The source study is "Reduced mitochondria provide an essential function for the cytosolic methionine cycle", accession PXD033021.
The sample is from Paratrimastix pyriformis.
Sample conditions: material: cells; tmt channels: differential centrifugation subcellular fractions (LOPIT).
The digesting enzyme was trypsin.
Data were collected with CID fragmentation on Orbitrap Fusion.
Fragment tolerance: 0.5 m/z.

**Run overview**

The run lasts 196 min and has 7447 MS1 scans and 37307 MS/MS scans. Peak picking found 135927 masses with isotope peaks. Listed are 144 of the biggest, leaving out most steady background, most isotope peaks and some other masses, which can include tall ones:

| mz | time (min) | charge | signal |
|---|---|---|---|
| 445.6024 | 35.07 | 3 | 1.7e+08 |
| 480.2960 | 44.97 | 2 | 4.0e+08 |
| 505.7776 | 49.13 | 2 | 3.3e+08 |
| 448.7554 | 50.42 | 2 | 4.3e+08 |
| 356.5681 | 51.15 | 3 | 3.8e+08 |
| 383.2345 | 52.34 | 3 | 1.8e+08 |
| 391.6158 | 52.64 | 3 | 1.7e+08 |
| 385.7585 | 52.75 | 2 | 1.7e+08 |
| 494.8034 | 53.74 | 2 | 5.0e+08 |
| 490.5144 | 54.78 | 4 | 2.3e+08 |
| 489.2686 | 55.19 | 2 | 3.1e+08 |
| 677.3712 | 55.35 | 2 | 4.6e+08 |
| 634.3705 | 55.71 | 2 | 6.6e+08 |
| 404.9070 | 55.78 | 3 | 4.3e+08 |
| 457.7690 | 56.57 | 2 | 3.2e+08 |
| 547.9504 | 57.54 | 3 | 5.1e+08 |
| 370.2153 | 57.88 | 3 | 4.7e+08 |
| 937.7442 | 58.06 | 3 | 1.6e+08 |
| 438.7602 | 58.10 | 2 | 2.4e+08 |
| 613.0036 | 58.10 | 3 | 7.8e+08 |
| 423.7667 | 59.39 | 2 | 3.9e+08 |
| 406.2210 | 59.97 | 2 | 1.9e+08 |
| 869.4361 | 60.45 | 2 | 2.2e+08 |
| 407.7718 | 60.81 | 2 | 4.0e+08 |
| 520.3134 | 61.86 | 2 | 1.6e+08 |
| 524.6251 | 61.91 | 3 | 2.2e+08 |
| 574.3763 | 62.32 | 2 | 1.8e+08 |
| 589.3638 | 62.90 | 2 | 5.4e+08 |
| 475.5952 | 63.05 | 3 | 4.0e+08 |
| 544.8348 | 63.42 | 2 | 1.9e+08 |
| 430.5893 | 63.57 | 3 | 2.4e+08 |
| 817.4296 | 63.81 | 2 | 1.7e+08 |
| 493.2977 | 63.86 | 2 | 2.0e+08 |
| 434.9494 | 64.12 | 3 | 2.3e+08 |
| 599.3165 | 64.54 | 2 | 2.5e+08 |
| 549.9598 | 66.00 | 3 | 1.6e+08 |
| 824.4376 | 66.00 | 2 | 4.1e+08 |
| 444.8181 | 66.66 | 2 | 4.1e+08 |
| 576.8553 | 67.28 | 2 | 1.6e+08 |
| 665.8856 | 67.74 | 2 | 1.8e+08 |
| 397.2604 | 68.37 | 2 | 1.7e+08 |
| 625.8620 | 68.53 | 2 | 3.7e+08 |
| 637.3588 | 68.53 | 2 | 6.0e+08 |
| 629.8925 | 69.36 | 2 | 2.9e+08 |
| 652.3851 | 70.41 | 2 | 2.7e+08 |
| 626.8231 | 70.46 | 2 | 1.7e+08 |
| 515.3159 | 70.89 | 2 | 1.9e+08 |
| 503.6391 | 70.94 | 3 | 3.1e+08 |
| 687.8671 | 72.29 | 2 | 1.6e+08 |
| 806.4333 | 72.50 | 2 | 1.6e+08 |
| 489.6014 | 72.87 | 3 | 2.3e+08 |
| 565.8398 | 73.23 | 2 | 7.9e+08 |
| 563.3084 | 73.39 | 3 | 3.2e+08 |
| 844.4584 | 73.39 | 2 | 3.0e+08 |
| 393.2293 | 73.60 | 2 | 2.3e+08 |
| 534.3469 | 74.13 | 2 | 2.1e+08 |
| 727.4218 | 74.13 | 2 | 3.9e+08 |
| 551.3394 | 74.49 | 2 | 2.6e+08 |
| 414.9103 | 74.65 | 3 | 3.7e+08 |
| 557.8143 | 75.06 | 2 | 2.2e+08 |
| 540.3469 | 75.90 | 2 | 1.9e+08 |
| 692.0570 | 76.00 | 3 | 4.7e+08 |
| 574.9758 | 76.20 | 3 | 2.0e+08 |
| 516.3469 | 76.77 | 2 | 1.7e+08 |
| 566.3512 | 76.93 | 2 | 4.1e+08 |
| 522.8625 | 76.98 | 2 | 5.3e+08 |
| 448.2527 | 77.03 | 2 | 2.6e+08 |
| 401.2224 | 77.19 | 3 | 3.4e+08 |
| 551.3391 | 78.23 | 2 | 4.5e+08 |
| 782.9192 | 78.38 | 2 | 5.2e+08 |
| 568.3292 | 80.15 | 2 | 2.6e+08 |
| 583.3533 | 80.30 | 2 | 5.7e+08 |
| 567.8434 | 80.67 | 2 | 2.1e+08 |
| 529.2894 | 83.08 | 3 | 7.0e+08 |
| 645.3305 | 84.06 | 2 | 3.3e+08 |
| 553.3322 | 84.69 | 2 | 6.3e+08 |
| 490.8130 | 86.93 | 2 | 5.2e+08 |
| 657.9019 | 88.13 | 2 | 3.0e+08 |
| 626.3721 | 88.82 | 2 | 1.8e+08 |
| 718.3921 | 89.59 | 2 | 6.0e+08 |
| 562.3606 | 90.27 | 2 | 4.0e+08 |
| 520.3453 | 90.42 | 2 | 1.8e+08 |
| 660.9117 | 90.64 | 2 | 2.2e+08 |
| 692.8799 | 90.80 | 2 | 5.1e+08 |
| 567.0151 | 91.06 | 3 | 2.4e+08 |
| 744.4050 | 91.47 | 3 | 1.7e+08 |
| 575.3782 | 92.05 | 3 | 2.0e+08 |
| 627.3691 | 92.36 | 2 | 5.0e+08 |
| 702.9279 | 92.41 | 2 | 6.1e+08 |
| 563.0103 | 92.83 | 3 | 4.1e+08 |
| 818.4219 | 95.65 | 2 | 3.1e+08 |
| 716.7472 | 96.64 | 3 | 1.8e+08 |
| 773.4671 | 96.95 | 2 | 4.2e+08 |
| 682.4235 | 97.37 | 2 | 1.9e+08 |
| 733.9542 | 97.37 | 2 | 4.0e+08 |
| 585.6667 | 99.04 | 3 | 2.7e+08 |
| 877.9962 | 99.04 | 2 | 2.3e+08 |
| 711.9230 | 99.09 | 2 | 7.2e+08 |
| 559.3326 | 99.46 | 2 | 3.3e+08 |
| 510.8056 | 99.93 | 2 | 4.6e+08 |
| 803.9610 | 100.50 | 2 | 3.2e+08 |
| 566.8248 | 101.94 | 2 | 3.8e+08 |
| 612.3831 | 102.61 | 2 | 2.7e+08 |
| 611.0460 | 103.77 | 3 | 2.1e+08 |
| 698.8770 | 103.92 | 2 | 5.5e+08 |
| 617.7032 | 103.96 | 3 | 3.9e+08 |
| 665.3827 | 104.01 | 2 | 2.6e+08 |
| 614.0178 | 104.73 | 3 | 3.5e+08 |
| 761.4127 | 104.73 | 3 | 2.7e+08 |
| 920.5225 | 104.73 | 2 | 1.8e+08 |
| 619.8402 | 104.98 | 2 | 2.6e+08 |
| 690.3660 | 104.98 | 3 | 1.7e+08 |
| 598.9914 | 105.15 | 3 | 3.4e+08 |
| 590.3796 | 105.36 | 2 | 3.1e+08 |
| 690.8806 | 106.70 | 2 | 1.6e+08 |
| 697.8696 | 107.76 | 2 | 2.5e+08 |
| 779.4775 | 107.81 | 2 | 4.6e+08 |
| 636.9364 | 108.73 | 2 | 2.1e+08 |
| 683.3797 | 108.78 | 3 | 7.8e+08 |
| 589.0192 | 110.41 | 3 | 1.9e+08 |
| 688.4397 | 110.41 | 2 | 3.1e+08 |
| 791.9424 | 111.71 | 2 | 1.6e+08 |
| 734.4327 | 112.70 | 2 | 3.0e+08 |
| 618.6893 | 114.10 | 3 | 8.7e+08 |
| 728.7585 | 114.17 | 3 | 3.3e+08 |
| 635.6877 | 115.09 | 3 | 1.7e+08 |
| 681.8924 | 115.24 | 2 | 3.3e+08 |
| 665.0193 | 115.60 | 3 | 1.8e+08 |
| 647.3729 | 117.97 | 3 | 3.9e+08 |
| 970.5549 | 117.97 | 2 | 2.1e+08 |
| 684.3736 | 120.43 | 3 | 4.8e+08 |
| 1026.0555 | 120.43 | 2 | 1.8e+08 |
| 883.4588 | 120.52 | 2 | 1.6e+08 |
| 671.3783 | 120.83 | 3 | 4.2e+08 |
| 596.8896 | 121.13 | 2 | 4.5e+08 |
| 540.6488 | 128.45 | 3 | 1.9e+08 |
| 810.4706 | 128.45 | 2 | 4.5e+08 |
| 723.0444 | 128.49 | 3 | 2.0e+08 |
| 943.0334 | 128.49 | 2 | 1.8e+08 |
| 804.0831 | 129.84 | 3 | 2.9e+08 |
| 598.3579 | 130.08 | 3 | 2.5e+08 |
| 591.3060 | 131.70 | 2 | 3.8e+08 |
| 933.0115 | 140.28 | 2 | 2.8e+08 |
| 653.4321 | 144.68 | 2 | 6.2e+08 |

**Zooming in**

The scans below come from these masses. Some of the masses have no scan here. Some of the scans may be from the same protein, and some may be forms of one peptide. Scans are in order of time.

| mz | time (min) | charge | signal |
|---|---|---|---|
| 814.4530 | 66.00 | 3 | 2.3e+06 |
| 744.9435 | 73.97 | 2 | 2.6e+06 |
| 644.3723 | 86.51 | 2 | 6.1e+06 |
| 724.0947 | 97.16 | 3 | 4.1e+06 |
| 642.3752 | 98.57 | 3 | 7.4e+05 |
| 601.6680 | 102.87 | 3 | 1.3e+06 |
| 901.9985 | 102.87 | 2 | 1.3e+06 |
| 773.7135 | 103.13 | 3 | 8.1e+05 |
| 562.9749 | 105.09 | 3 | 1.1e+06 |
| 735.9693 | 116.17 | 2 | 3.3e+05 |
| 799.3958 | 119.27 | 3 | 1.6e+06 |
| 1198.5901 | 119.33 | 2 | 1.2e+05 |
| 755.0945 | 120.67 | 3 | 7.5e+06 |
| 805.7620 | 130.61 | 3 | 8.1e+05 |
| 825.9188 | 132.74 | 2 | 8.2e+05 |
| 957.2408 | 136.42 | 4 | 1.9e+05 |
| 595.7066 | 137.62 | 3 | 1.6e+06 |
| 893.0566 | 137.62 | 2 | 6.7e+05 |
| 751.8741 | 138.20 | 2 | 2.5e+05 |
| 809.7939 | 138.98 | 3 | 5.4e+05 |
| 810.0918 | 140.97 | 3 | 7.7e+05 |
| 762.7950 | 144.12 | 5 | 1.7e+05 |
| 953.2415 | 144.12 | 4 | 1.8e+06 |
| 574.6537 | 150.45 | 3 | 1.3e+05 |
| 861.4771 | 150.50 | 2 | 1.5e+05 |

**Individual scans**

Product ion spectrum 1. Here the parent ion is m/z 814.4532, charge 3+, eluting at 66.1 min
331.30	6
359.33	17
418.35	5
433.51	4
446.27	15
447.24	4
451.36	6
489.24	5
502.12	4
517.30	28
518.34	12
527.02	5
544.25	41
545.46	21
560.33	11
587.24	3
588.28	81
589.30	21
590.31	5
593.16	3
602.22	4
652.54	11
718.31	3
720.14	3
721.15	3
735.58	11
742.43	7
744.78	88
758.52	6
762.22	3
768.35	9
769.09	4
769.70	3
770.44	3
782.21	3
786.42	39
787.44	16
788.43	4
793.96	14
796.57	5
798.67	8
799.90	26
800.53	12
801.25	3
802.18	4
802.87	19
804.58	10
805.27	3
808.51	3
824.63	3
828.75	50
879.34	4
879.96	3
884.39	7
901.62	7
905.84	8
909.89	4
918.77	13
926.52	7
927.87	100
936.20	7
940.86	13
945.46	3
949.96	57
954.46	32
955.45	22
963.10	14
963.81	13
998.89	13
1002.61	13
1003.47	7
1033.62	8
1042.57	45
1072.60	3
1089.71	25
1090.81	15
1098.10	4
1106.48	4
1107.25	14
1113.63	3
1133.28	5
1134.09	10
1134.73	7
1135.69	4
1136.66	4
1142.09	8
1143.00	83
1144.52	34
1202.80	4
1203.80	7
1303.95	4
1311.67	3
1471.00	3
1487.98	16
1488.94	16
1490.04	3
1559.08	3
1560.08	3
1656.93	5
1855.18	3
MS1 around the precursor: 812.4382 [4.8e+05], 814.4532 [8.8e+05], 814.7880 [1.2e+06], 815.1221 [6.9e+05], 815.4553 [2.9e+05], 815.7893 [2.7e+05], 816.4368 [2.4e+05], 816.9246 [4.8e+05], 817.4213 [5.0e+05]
Putative IDs:
1. (tmt)-ESAAPTPAPSTLSTK(tmt)PANSR (confidence 99%)
Peaks accounted for:
331.30	a1
359.33	b1
418.35	a2
446.27	b2
451.36	y6++
489.24	a3
517.30	b3
518.34	b3 isotope
544.25	y5
560.33	a4
588.28	b4
589.30	b4 isotope
652.54	y10++
735.58	y12-H2O++
744.78	y12++
768.35	b6-H2O
786.42	b6
787.44	b6 isotope
828.75	y14++
901.62	y6
918.77	y16-H2O++
927.87	y16++
949.96	b15++
954.46	b8
955.45	b8 isotope
963.10	y17++
998.89	y18++
1002.61	y7
1003.47	y7 isotope
1042.57	y19++
1072.60	y8-NH3
1089.71	y8
1134.09	b19++
1202.80	y9
1303.95	y10
1487.98	y12
1488.94	y12 isotope
1559.08	y13
1560.08	y13 isotope

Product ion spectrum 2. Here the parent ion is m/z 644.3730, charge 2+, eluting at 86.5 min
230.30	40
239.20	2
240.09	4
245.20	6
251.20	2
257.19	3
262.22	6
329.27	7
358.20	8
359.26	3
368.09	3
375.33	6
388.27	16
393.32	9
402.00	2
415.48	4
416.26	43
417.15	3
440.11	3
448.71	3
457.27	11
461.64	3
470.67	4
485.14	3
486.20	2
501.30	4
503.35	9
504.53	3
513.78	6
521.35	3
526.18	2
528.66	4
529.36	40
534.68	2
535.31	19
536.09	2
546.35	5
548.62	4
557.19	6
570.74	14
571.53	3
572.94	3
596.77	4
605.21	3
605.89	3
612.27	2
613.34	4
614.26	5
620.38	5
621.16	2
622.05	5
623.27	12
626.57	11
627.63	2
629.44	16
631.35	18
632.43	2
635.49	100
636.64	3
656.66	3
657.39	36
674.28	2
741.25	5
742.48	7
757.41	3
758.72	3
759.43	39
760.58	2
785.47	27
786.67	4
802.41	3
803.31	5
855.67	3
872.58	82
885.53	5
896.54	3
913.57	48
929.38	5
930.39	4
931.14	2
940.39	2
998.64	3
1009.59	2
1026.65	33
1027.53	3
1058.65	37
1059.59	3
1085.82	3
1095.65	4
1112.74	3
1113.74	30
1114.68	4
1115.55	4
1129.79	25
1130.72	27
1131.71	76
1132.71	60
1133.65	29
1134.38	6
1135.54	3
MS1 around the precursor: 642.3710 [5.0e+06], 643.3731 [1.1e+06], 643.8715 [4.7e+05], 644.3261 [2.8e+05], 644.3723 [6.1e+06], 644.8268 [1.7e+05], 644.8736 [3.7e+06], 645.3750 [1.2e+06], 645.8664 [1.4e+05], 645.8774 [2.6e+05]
Putative IDs:
1. (tmt)-WLQQQLSR (confidence 99%)
Peaks accounted for:
262.22	y2
358.20	y3-NH3
359.26	y3-NH3 isotope
375.33	y3
388.27	a1
416.26	b1
417.15	b1 isotope
501.30	a2
503.35	y4
504.53	y4 isotope
529.36	b2
613.34	y5-H2O
629.44	a3
631.35	y5
632.43	y5 isotope
635.49	p-H2O++
657.39	b3
759.43	y6
760.58	y6 isotope
785.47	b4
872.58	y7
896.54	b5-NH3
913.57	b5
998.64	a6
1009.59	b6-NH3
1026.65	b6
1027.53	b6 isotope
1095.65	b7-H2O
1113.74	b7
1114.68	b7 isotope

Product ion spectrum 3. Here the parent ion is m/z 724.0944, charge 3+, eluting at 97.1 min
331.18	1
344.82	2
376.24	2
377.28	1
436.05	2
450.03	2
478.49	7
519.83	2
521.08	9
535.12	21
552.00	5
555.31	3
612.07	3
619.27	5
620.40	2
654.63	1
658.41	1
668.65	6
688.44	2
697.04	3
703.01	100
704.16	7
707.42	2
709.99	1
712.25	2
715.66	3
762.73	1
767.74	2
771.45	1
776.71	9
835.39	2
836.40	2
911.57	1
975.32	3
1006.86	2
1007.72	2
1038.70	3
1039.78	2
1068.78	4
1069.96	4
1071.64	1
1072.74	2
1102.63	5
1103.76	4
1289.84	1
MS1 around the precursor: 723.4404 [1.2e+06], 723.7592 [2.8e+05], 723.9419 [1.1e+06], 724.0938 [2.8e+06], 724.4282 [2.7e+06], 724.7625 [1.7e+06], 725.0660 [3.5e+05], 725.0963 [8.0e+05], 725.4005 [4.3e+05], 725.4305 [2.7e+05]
Putative IDs:
1. (tmt)-TK(tmt)PIGLPGLSEPTVM(ox)R (confidence 99%)
Peaks accounted for:
478.49	b5++
535.12	b6++
552.00	y10++
612.07	b8++
619.27	y5
620.40	y5 isotope
668.65	b9++
703.01	b10-H2O++
712.25	b10++
776.71	b11++
835.39	y7
1068.78	b6
1102.63	y10
1103.76	y10 isotope

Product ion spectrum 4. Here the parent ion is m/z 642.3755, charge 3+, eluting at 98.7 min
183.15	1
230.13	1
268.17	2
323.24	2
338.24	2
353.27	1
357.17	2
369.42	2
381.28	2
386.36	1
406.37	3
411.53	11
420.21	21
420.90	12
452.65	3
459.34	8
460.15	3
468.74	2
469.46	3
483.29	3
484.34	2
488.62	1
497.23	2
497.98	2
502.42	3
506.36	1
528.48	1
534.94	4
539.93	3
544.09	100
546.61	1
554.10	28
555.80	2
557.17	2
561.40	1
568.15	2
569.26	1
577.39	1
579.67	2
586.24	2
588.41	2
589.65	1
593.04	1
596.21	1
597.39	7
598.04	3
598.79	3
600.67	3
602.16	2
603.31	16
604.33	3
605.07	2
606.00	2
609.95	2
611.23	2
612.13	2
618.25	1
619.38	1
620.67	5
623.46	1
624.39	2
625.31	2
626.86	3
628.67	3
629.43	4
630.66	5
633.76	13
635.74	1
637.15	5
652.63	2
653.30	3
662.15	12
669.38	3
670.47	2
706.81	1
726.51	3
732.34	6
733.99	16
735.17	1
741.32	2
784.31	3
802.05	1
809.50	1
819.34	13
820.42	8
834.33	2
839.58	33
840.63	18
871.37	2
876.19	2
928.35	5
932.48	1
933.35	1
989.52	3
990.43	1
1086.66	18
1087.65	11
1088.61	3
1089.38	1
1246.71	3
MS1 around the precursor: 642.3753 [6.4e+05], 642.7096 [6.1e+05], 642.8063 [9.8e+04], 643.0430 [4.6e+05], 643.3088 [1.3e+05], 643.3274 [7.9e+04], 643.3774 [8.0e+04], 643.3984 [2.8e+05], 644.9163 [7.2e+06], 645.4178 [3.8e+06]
Putative IDs:
1. TK(tmt)PIGLPGLSEPTVMR (confidence 98%)
Peaks accounted for:
411.53	b6-H2O++
420.21	b6++
459.34	b2
460.15	b2 isotope
497.23	b8++
544.09	y10++
554.10	b9++
588.41	b10-H2O++
597.39	b10++
603.31	y5
604.33	y5 isotope
662.15	b11++
669.38	b4
726.51	b5
732.34	y6
733.99	y14++
819.34	y7
820.42	y7 isotope
839.58	b6
840.63	b6 isotope
989.52	y9
990.43	y9 isotope
1086.66	y10
1087.65	y10 isotope

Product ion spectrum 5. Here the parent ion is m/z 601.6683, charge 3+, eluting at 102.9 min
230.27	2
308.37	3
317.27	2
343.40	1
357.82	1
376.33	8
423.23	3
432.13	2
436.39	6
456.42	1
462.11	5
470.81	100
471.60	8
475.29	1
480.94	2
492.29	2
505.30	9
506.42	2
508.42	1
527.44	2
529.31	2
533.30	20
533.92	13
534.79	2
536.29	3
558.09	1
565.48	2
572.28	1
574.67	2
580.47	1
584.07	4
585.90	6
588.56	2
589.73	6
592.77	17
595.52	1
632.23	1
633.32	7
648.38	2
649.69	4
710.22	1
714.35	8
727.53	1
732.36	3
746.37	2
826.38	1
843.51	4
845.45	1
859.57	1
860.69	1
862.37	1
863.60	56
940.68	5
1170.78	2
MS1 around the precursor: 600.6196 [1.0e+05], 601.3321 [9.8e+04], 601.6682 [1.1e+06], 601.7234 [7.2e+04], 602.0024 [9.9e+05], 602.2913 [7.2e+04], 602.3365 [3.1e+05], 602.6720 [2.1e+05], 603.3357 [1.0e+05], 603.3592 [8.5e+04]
Putative IDs:
1. (tmt)-QWSTMPPLQEK(tmt) (confidence 99%)
Peaks accounted for:
376.33	y1
423.23	b5-H2O++
432.13	b5++
470.81	y6++
480.94	b6++
505.30	y2
506.42	y2 isotope
529.31	b7++
536.29	y7++
585.90	b8++
633.32	y3
732.36	b4
746.37	y4
843.51	y5
863.60	b5
940.68	y6

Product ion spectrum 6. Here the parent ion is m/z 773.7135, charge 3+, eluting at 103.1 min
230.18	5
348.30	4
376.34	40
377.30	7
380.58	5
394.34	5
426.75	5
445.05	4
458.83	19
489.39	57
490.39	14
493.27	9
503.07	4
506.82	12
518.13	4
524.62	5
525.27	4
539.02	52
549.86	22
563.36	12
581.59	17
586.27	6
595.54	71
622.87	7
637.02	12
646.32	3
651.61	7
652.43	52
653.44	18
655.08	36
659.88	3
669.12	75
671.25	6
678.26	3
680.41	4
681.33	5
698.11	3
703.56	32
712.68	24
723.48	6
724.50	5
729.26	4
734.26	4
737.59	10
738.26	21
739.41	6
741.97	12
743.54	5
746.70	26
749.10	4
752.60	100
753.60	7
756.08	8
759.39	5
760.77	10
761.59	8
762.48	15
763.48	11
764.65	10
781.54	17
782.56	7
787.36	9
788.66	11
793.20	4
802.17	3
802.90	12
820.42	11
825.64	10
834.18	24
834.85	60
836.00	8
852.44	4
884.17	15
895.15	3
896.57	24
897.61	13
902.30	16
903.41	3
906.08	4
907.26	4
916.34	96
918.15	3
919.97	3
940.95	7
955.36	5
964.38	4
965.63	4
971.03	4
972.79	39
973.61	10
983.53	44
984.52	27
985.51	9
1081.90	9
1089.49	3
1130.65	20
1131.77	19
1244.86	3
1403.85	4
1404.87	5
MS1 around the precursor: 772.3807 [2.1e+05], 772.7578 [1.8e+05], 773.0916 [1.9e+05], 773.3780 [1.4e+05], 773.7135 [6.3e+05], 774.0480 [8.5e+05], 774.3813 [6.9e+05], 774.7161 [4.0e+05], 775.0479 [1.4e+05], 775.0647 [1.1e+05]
Putative IDs:
1. (tmt)-LC(cam)M(ox)HEC(cam)LFSDEYLK(tmt) (confidence 99%)
Peaks accounted for:
376.34	y1
377.30	y1 isotope
394.34	b4++
458.83	b5++
489.39	y2
490.39	y2 isotope
539.02	b6++
595.54	b7++
652.43	y3
653.44	y3 isotope
669.12	b8++
703.56	b9-H2O++
712.68	b9++
759.39	a4
760.77	b10-H2O++
781.54	y4
782.56	y4 isotope
787.36	b4
825.64	b11-H2O++
834.85	b11++
896.57	y5
897.61	y5 isotope
916.34	b12++ or b5
965.63	y6-H2O
972.79	b13++
983.53	y6
984.52	y6 isotope
1130.65	y7
1403.85	y9

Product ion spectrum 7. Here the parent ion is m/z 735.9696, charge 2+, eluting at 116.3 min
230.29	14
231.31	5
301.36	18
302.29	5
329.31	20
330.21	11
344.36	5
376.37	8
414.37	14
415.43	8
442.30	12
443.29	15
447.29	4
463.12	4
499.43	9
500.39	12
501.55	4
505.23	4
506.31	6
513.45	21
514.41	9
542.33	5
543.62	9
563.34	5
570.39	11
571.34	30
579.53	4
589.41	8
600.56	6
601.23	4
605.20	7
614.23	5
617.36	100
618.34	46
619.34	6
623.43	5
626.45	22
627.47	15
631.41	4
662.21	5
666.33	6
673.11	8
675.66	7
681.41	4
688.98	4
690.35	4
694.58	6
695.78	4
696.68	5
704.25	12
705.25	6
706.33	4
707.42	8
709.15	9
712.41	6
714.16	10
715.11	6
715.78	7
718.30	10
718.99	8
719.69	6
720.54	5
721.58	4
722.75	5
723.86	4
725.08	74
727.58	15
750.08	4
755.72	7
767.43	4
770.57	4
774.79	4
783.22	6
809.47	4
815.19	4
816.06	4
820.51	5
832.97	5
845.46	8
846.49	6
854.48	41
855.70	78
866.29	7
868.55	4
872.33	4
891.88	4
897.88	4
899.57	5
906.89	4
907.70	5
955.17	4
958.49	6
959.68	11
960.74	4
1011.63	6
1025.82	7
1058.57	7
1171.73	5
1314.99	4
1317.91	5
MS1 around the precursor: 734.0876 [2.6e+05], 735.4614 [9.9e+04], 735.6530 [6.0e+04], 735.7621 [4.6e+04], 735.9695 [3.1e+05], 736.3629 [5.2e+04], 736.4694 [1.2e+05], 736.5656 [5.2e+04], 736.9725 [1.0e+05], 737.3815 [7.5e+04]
Putative IDs:
1. (tmt)-AIVLLDPSGK(tmt) (confidence 95%)
Peaks accounted for:
301.36	b1
376.37	y1
414.37	b2
513.45	b3
514.41	b3 isotope
617.36	y4
618.34	y4 isotope
626.45	b4
845.46	y6
854.48	b6
958.49	y7

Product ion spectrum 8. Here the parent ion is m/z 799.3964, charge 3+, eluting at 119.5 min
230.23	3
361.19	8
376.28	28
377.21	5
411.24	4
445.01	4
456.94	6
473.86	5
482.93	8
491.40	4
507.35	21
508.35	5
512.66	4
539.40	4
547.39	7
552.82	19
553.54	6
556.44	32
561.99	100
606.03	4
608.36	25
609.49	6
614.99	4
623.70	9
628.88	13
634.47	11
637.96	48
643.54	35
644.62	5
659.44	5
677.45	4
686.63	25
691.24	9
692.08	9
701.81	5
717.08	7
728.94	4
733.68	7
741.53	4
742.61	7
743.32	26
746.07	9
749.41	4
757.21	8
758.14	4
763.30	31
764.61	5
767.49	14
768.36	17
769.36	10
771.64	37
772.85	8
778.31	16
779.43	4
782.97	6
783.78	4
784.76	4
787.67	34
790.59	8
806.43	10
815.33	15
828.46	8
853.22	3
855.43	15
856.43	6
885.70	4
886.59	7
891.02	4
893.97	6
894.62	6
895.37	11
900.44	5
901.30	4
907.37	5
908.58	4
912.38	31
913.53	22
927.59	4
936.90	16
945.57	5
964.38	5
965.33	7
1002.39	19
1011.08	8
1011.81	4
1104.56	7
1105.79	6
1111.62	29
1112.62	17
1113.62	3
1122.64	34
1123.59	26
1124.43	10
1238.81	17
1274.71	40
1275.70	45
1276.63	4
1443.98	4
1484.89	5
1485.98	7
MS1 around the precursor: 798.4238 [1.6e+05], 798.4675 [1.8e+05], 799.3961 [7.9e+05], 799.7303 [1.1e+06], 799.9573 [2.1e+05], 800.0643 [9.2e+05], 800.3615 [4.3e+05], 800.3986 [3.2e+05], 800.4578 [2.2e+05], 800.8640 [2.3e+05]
Putative IDs:
1. (tmt)-NFSLDTGM(ox)YPLGSC(cam)TMK(tmt) (confidence 99%)
Peaks accounted for:
376.28	y1
377.21	y1 isotope
491.40	b2
507.35	y2
508.35	y2 isotope
552.82	y8-H2O++
556.44	b8++
561.99	y8++
608.36	y3
609.49	y3 isotope
628.88	b9-H2O++
634.47	y9-H2O++
637.96	b9++
643.54	y9++
686.63	b10++
717.08	y10++
743.32	b11++
768.36	y4
769.36	y4 isotope
771.64	b12++
806.43	b5
815.33	b13++
855.43	y5
856.43	y5 isotope
895.37	b14++ or y6-NH3
912.38	y6
913.53	y6 isotope
1011.08	b16++
1104.56	y8-H2O
1111.62	b8
1112.62	b8 isotope
1122.64	y8
1123.59	y8 isotope
1274.71	b9
1484.89	b11

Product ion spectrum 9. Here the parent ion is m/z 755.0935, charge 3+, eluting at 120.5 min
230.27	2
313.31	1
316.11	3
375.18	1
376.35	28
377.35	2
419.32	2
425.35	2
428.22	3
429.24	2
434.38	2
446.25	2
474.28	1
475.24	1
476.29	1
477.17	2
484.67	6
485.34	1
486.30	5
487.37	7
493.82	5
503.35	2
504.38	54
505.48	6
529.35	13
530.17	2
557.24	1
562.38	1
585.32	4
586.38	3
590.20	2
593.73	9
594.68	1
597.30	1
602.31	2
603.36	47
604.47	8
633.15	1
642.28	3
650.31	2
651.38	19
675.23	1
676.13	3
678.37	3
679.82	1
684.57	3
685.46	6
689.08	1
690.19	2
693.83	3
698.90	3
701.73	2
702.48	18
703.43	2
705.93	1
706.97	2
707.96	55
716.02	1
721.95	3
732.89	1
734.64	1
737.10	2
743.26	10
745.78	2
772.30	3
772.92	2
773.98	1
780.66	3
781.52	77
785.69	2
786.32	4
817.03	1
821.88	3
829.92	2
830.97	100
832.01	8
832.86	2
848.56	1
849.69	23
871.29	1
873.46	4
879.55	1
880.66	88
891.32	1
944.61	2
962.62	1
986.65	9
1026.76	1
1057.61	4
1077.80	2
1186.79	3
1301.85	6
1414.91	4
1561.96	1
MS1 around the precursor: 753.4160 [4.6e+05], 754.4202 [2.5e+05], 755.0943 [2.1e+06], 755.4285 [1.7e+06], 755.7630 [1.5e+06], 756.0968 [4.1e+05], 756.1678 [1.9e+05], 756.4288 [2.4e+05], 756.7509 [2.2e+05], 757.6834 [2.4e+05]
Putative IDs:
1. (tmt)-AQQQSTLAEDIFVVQK(tmt) (confidence 99%)
Peaks accounted for:
376.35	y1
377.35	y1 isotope
486.30	y2-H2O
487.37	y2-NH3
504.38	y2
505.48	y2 isotope
529.35	a3 or b8++
593.73	b9++
603.36	y3
604.47	y3 isotope
651.38	b10++
684.57	y4-H2O
698.90	b11-H2O++
702.48	y4
703.43	y4 isotope
707.96	b11++
781.52	b12++
830.97	b13++
849.69	y5
873.46	b6
880.66	b14++
986.65	b7
1057.61	b8
1186.79	b9
1301.85	b10
1414.91	b11

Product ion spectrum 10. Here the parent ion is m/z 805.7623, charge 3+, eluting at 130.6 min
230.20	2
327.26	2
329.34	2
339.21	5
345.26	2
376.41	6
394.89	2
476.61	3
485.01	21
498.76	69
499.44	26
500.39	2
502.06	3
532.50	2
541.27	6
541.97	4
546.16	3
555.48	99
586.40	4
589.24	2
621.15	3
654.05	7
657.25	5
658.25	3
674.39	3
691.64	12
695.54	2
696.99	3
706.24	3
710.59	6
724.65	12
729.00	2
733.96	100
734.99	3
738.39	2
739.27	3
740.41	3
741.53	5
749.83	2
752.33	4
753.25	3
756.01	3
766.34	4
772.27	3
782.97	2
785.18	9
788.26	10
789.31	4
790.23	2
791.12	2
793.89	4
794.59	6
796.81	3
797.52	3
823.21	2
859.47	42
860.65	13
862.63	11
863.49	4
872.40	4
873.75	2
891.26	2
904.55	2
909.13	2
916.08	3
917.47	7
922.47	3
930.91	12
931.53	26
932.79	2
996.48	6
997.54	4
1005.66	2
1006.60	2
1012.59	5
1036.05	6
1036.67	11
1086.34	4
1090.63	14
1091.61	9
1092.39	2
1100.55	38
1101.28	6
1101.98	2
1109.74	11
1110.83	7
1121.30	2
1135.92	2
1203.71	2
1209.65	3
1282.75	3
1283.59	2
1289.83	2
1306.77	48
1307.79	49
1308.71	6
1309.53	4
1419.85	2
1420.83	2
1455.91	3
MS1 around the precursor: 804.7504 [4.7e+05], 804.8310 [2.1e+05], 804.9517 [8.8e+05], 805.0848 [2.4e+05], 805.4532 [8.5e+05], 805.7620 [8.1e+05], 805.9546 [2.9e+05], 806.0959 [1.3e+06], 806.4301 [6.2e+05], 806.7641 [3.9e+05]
Putative IDs:
1. (tmt)-INEAMAHLPGFAEIHPLQPT (confidence 99%)
Peaks accounted for:
327.26	y3-H2O
345.26	y3
498.76	b7++
555.48	y5
586.40	b3
710.59	y13++
733.96	b18+++
741.53	b12++
859.47	b6
860.65	b6 isotope
862.63	b14++
930.91	b15++
996.48	b7
997.54	b7 isotope
1005.66	y9
1100.55	b18++
1109.74	b8
1110.83	b8 isotope
1209.65	y11
1306.77	y12
1307.79	y12 isotope
1419.85	y13
1420.83	y13 isotope

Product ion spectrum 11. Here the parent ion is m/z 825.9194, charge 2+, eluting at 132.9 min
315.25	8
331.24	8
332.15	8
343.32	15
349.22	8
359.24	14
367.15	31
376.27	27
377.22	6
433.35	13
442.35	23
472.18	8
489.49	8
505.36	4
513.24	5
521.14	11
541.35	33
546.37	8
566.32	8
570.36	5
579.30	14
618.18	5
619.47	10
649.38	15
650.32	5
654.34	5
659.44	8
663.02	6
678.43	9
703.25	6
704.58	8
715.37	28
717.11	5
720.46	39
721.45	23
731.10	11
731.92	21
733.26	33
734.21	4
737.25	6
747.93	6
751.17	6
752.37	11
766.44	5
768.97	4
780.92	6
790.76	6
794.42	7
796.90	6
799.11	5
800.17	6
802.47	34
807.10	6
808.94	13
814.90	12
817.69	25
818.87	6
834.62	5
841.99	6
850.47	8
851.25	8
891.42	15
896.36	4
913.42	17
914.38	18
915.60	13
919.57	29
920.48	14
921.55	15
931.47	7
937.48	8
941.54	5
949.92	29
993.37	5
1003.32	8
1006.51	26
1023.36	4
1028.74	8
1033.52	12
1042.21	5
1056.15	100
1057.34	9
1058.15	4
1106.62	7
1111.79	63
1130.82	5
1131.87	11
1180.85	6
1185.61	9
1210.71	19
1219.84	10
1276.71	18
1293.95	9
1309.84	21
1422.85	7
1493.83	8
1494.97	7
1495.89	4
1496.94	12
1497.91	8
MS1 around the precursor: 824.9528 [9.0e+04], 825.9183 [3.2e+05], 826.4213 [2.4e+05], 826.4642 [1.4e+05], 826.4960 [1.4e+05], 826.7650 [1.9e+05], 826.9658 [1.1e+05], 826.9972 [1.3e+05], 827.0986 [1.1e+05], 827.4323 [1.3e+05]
Putative IDs:
1. (ac)-M(ox)ESDPLSIAC(cam)IK(tmt) (confidence 90%)
Peaks accounted for:
359.24	y1-NH3
376.27	y1
377.22	y1 isotope
489.49	y2
521.14	b4
618.18	b5
649.38	y3
650.32	y3 isotope
720.46	y4
721.45	y4 isotope
731.10	b6
800.17	b7-H2O
913.42	b8-H2O
931.47	b8
1033.52	y7
1130.82	y8

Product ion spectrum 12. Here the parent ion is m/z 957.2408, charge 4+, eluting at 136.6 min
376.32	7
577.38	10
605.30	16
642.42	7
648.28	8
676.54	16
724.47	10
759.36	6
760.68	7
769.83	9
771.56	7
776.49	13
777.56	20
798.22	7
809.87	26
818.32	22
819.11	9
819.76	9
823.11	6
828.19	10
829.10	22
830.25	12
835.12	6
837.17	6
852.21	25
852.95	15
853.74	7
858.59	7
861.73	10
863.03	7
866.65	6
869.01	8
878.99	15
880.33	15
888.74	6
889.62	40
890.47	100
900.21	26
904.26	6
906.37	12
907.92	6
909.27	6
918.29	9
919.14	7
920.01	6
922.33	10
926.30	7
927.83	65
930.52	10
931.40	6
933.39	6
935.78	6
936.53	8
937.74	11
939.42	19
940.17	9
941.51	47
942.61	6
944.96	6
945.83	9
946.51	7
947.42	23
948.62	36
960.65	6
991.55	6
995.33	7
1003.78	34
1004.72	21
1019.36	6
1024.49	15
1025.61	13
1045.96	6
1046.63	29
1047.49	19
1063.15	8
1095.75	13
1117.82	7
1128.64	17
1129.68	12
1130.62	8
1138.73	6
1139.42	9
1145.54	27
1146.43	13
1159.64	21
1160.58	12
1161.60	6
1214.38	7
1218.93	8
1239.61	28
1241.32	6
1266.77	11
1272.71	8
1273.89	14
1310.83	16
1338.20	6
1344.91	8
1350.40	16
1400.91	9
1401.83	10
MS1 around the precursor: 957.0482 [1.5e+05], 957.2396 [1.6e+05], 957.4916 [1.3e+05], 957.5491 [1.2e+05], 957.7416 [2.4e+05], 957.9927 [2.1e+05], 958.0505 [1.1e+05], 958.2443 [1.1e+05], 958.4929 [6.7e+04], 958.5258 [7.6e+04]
Putative IDs:
1. (tmt)-ALIDEGYHPPTM(ox)YFPLVVHGALLVEPSENESR (confidence 90%)
Peaks accounted for:
642.42	b4
771.56	b5
818.32	y7
927.83	b23+++
947.42	y8
991.55	b7
1003.78	b25+++
1095.75	b17++
1128.64	b8 or y20++
1159.64	y10
1160.58	y10 isotope
1272.71	y11

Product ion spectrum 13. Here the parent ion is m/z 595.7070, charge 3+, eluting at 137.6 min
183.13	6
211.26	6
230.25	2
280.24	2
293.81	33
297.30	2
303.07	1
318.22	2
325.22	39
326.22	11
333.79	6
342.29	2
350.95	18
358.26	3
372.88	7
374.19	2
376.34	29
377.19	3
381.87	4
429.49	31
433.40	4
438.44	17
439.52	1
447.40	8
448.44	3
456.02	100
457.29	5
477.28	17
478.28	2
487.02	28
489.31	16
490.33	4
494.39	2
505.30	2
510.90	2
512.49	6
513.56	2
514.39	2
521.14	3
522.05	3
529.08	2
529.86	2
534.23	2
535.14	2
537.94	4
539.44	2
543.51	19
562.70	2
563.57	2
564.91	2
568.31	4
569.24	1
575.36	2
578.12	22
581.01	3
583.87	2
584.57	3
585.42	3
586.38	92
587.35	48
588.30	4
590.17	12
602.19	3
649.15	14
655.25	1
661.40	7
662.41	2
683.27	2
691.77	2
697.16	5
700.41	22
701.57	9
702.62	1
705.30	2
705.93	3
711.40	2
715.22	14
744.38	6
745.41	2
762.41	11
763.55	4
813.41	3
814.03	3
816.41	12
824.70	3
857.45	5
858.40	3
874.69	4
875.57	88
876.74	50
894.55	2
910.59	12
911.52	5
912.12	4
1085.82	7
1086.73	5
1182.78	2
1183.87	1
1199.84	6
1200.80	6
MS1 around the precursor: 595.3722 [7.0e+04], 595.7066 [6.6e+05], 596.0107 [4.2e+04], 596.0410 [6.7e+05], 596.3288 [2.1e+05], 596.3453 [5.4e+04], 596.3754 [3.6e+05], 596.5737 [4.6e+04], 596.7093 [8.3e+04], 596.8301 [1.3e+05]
Putative IDs:
1. (tmt)-QVGFTLPLNPLK(tmt) (confidence 99%)
Peaks accounted for:
293.81	y3++
350.95	y4++
376.34	y1
377.19	y1 isotope
429.49	b6-H2O++
438.44	b6++
456.02	y6++
457.29	b2
487.02	b7++
489.31	y2
490.33	y2 isotope
512.49	y7++
514.39	b3
543.51	b8++
586.38	y3
587.35	y3 isotope
649.15	b10++
661.40	b4
662.41	b4 isotope
700.41	y4
701.57	y4 isotope
744.38	b5-H2O
745.41	b5-H2O isotope
762.41	b5
763.55	b5 isotope
857.45	b6-H2O
858.40	b6-H2O isotope
875.57	b6
876.74	b6 isotope
910.59	y6
911.52	y6 isotope

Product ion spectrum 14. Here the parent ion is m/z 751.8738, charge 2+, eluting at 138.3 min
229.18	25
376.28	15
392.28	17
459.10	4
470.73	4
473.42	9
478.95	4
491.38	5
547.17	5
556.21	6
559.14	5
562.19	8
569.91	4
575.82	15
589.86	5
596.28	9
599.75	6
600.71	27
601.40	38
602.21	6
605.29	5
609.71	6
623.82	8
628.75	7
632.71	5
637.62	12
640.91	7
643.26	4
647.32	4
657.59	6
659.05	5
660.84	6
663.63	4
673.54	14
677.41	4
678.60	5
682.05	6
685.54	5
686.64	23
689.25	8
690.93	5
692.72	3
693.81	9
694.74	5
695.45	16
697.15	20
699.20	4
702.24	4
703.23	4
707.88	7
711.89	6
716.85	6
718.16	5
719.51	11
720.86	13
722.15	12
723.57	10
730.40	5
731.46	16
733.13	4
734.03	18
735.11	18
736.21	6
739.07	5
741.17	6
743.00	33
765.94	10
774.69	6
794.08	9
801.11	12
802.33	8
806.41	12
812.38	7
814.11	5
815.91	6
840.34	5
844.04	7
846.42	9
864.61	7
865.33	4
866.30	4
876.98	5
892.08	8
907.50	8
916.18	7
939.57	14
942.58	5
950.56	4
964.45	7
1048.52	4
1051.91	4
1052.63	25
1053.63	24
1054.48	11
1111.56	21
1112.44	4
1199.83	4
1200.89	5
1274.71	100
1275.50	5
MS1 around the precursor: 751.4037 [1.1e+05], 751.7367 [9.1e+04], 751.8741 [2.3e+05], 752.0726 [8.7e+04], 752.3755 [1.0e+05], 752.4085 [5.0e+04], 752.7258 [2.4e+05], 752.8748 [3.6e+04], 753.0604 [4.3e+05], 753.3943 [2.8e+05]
Relative to scan 8, this peptide measures about 893.43 Da lighter. Shared peaks include that scan's b2, b5, b8 and b9. Shifted by that mass: that scan's y8 to 229.18 (y2 here).
Putative IDs:
1. (tmt)-NFSLDTGM(ox)YPL (confidence 99%)
Peaks accounted for:
229.18	y2
392.28	y3
473.42	b2-H2O
491.38	b2
596.28	y5
673.54	b4-H2O
743.00	p-H2O++
806.41	b5
812.38	y7
907.50	b6
964.45	b7
1111.56	b8
1112.44	b8 isotope
1274.71	b9

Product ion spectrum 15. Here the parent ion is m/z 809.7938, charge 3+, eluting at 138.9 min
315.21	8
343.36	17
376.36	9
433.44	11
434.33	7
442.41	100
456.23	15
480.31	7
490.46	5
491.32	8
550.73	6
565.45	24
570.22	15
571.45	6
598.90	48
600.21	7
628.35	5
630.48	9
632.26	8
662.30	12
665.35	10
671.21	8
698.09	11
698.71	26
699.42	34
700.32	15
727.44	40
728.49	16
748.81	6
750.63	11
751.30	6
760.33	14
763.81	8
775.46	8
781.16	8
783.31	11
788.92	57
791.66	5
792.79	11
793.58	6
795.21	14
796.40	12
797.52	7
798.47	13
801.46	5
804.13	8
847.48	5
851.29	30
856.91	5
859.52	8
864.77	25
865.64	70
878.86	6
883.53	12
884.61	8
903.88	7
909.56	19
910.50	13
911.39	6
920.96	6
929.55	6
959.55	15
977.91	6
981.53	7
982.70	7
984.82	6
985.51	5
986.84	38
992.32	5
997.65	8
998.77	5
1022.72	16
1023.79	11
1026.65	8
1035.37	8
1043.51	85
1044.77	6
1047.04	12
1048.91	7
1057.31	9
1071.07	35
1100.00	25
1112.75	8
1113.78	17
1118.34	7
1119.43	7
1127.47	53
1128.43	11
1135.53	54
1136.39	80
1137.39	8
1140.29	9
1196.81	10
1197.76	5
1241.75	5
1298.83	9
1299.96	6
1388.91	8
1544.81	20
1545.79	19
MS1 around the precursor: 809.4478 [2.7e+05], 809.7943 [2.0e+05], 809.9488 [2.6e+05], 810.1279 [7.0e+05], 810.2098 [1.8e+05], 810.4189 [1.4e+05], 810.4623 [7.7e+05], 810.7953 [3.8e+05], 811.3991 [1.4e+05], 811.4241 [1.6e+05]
Putative IDs:
1. (tmt)-IINEPLIFEMDRPGLTALR (confidence 99%)
Peaks accounted for:
315.21	a1
343.36	b1
442.41	y8++
456.23	b2
565.45	y10++
630.48	y6
699.42	b4
700.32	b4 isotope
727.44	y7
728.49	y7 isotope
760.33	y13++
851.29	b12++
883.53	y8
884.61	y8 isotope
909.56	b6
910.50	b6 isotope
929.55	y16++
981.53	y9-NH3
986.84	y17++
1022.72	b7
1023.79	b7 isotope
1035.37	b16++
1043.51	y18++
1071.07	b17++
1127.47	b18++
1298.83	b9
1299.96	b9 isotope
1544.81	b11
1545.79	b11 isotope

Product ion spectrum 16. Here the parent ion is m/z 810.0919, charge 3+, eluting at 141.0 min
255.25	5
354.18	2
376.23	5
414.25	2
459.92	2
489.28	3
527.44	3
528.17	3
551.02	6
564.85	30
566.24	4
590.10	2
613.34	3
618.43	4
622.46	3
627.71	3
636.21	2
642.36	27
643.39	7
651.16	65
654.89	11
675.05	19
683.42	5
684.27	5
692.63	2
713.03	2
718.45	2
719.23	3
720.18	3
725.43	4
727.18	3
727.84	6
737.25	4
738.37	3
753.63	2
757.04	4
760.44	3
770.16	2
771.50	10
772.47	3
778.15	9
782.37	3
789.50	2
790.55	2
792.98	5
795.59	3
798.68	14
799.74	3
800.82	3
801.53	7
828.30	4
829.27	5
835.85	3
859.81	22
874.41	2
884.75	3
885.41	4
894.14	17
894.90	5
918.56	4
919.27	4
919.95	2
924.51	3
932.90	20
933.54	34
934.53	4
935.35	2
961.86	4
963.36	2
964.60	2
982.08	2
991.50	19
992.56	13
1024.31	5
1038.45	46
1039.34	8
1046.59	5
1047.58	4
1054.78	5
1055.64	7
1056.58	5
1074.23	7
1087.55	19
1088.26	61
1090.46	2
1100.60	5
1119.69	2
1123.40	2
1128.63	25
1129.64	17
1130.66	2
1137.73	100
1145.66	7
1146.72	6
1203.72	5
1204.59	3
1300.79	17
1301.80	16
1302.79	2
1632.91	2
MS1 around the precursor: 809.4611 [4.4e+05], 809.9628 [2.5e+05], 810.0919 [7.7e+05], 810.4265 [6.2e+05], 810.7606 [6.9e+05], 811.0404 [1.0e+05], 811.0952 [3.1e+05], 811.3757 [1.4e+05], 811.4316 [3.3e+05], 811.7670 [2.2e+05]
Compared with scan 12, the neutral mass is about 1397.68 Da lighter. Shared peaks include that scan's b4, b5 and b7.
Putative IDs:
1. (tmt)-ALIDEGYHPPTMYFPLVVH (confidence 99%)
Peaks accounted for:
255.25	y2
354.18	y3
414.25	b2
527.44	b3
564.85	b8++
613.34	b9++
642.36	b4
643.39	b4 isotope
651.16	y11++
771.50	b5
772.47	b5 isotope
778.15	b12++
859.81	b13++
874.41	y7
894.14	y15++
932.90	b14++
991.50	b7
992.56	b7 isotope
1038.45	b16++
1087.55	b17++
1128.63	b8
1129.64	b8 isotope
1203.72	y10
1204.59	y10 isotope
1300.79	y11
1301.80	y11 isotope

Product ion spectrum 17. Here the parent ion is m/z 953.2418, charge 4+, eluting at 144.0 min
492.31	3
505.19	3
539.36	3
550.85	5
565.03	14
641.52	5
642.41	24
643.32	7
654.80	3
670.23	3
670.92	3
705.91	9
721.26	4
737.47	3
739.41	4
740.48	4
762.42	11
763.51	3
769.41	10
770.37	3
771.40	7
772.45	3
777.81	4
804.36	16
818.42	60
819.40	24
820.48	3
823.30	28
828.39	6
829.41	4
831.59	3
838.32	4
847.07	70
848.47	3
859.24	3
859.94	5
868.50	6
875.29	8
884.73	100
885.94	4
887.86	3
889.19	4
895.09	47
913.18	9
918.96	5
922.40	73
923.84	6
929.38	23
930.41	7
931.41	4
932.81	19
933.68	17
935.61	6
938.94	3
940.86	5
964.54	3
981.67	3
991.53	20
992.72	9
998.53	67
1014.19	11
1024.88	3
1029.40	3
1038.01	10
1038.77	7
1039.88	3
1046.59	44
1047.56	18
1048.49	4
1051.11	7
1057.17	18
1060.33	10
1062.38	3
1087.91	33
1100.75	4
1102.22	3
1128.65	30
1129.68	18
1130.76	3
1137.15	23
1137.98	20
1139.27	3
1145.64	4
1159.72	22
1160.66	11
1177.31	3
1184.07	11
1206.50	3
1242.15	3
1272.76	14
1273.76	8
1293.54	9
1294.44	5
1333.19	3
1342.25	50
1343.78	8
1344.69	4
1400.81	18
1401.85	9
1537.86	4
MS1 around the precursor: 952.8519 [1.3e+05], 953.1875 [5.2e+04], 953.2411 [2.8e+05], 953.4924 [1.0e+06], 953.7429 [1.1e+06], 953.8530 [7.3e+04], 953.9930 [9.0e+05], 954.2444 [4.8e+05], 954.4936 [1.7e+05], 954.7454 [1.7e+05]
Relative to scan 12, the neutral mass is about 16.00 Da lighter. Shared peaks include scan 12's b4, b5, b7, y7, y10 and y11. Moved by the same mass, divided by the ion's charge: that scan's b17++ to 1087.91, b23+++ to 922.40, b25+++ to 998.53.
Putative IDs:
1. (tmt)-ALIDEGYHPPTMYFPLVVHGALLVEPSENESR (confidence 99%)
Peaks accounted for:
505.19	y4
565.03	b8++
642.41	b4
643.32	b4 isotope
721.26	y6
771.40	b5
772.45	b5 isotope
804.36	b19+++
818.42	y7
819.40	y7 isotope
823.30	b20+++
828.39	b6
829.41	b6 isotope
847.07	b21+++
868.50	y16++
884.73	b22+++
895.09	y24+++
922.40	b23+++
929.38	y8-H2O
991.53	b7
992.72	b7 isotope
998.53	b25+++
1014.19	y27+++
1038.01	b16++ or y19-H2O++
1046.59	y9
1047.56	y9 isotope
1057.17	y28+++
1087.91	b17++
1128.65	b8 or y20++
1137.15	b18++
1159.72	y10
1160.66	y10 isotope
1272.76	y11
1273.76	y11 isotope
1293.54	y23++
1343.78	y12
1344.69	y12 isotope
1400.81	y13
1401.85	y13 isotope
1537.86	y14

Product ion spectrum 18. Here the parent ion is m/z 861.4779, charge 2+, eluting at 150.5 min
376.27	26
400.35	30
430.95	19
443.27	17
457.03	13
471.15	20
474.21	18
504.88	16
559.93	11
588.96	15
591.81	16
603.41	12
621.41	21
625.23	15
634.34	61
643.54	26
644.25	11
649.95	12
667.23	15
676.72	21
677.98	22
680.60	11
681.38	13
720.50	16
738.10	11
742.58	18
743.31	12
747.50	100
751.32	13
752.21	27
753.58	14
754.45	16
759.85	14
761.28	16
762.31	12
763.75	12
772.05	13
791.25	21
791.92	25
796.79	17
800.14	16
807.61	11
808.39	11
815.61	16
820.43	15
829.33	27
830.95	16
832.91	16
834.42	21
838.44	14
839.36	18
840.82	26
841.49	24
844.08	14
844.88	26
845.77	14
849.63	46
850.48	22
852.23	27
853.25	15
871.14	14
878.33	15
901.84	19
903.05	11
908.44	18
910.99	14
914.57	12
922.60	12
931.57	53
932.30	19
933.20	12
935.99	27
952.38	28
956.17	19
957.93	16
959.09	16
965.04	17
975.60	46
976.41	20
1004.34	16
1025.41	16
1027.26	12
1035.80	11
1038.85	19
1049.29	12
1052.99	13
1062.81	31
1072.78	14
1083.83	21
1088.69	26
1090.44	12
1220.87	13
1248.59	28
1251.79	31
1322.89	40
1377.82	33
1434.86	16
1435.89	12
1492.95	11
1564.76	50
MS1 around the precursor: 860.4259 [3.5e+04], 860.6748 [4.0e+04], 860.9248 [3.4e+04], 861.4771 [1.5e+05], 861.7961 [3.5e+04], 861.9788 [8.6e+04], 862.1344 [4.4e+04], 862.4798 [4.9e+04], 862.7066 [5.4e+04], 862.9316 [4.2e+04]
Putative IDs:
1. (tmt)-GLAYILAMGEEGLR (confidence 99%)
Peaks accounted for:
400.35	b2
443.27	a3
474.21	y4
603.41	y5
634.34	b4
747.50	b5
931.57	b7
975.60	y9
976.41	y9 isotope
1062.81	b8
1088.69	y10
1251.79	y11
1322.89	y12
1377.82	b11
1434.86	b12

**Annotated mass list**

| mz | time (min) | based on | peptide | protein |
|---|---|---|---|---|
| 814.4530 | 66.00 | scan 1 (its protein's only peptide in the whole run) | (tmt)-ESAAPTPAPSTLSTK(tmt)PANSR | Membrane-associated DHHC5a zinc finger protein (A0ABQ8UJ68) (rests on one peptide) |
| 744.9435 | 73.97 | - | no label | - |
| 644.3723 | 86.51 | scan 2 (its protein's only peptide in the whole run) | (tmt)-WLQQQLSR | Glia maturation factor beta (A0ABQ8UG72) (rests on one peptide) |
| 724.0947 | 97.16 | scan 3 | (tmt)-TK(tmt)PIGLPGLSEPTVM(ox)R | glycine dehydrogenase (aminomethyl-transferring) (B0F466) |
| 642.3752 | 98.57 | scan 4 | TK(tmt)PIGLPGLSEPTVMR | glycine dehydrogenase (aminomethyl-transferring) (B0F466) |
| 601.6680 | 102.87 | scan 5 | (tmt)-QWSTMPPLQEK(tmt) | Flavo-diiron protein FprA1 (A0ABQ8U812) |
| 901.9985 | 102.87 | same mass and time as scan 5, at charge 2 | (tmt)-QWSTMPPLQEK(tmt) | Flavo-diiron protein FprA1 (A0ABQ8U812) |
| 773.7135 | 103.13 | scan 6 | (tmt)-LC(cam)M(ox)HEC(cam)LFSDEYLK(tmt) | glycine dehydrogenase (aminomethyl-transferring) (B0F466) |
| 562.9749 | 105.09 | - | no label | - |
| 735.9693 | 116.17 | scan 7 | (tmt)-AIVLLDPSGK(tmt) | Coatomer subunit zeta (A0ABQ8US36) |
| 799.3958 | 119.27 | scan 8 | (tmt)-NFSLDTGM(ox)YPLGSC(cam)TMK(tmt) | glycine dehydrogenase (aminomethyl-transferring) (B0F466) |
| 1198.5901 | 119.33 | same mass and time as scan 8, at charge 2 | (tmt)-NFSLDTGM(ox)YPLGSC(cam)TMK(tmt) | glycine dehydrogenase (aminomethyl-transferring) (B0F466) |
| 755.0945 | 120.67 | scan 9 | (tmt)-AQQQSTLAEDIFVVQK(tmt) | Coatomer subunit zeta (A0ABQ8US36) |
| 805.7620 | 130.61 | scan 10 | (tmt)-INEAMAHLPGFAEIHPLQPT | glycine dehydrogenase (aminomethyl-transferring) (B0F466) |
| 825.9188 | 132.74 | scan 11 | (ac)-M(ox)ESDPLSIAC(cam)IK(tmt) | Coatomer subunit zeta (A0ABQ8US36) |
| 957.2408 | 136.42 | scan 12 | (tmt)-ALIDEGYHPPTM(ox)YFPLVVHGALLVEPSENESR | glycine dehydrogenase (aminomethyl-transferring) (B0F466) |
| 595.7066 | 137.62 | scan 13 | (tmt)-QVGFTLPLNPLK(tmt) | Flavo-diiron protein FprA1 (A0ABQ8U812) |
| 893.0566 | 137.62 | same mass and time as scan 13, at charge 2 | (tmt)-QVGFTLPLNPLK(tmt) | Flavo-diiron protein FprA1 (A0ABQ8U812) |
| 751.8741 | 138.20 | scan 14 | (tmt)-NFSLDTGM(ox)YPL | glycine dehydrogenase (aminomethyl-transferring) (B0F466) |
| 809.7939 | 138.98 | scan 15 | (tmt)-IINEPLIFEMDRPGLTALR | glycine dehydrogenase (aminomethyl-transferring) (B0F466) |
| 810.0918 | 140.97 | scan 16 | (tmt)-ALIDEGYHPPTMYFPLVVH | glycine dehydrogenase (aminomethyl-transferring) (B0F466) |
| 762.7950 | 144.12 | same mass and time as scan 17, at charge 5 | (tmt)-ALIDEGYHPPTMYFPLVVHGALLVEPSENESR | glycine dehydrogenase (aminomethyl-transferring) (B0F466) |
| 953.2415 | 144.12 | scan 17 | (tmt)-ALIDEGYHPPTMYFPLVVHGALLVEPSENESR | glycine dehydrogenase (aminomethyl-transferring) (B0F466) |
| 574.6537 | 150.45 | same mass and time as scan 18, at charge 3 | (tmt)-GLAYILAMGEEGLR | glycine dehydrogenase (aminomethyl-transferring) (B0F466) |
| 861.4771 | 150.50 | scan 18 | (tmt)-GLAYILAMGEEGLR | glycine dehydrogenase (aminomethyl-transferring) (B0F466) |

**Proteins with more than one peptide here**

- Scans 3, 4, 6, 8, 10, 12, 14, 15, 16, 17 and 18: 9 peptides of glycine dehydrogenase (aminomethyl-transferring) (B0F466). These scans cover residues 22-40, 58-73, 82-98, 103-122, 355-368, 397-410 and 422-453 of its 507 residues.
- Scans 5 and 13: 2 peptides of Flavo-diiron protein FprA1 (PAPYR_9607, A0ABQ8U812). These scans cover residues 247-257 and 367-378 of its 436 residues.
- Scans 7, 9 and 11: 3 peptides of Coatomer subunit zeta (PAPYR_1761, A0ABQ8US36). These scans cover residues 1-22 and 46-61 of its 176 residues.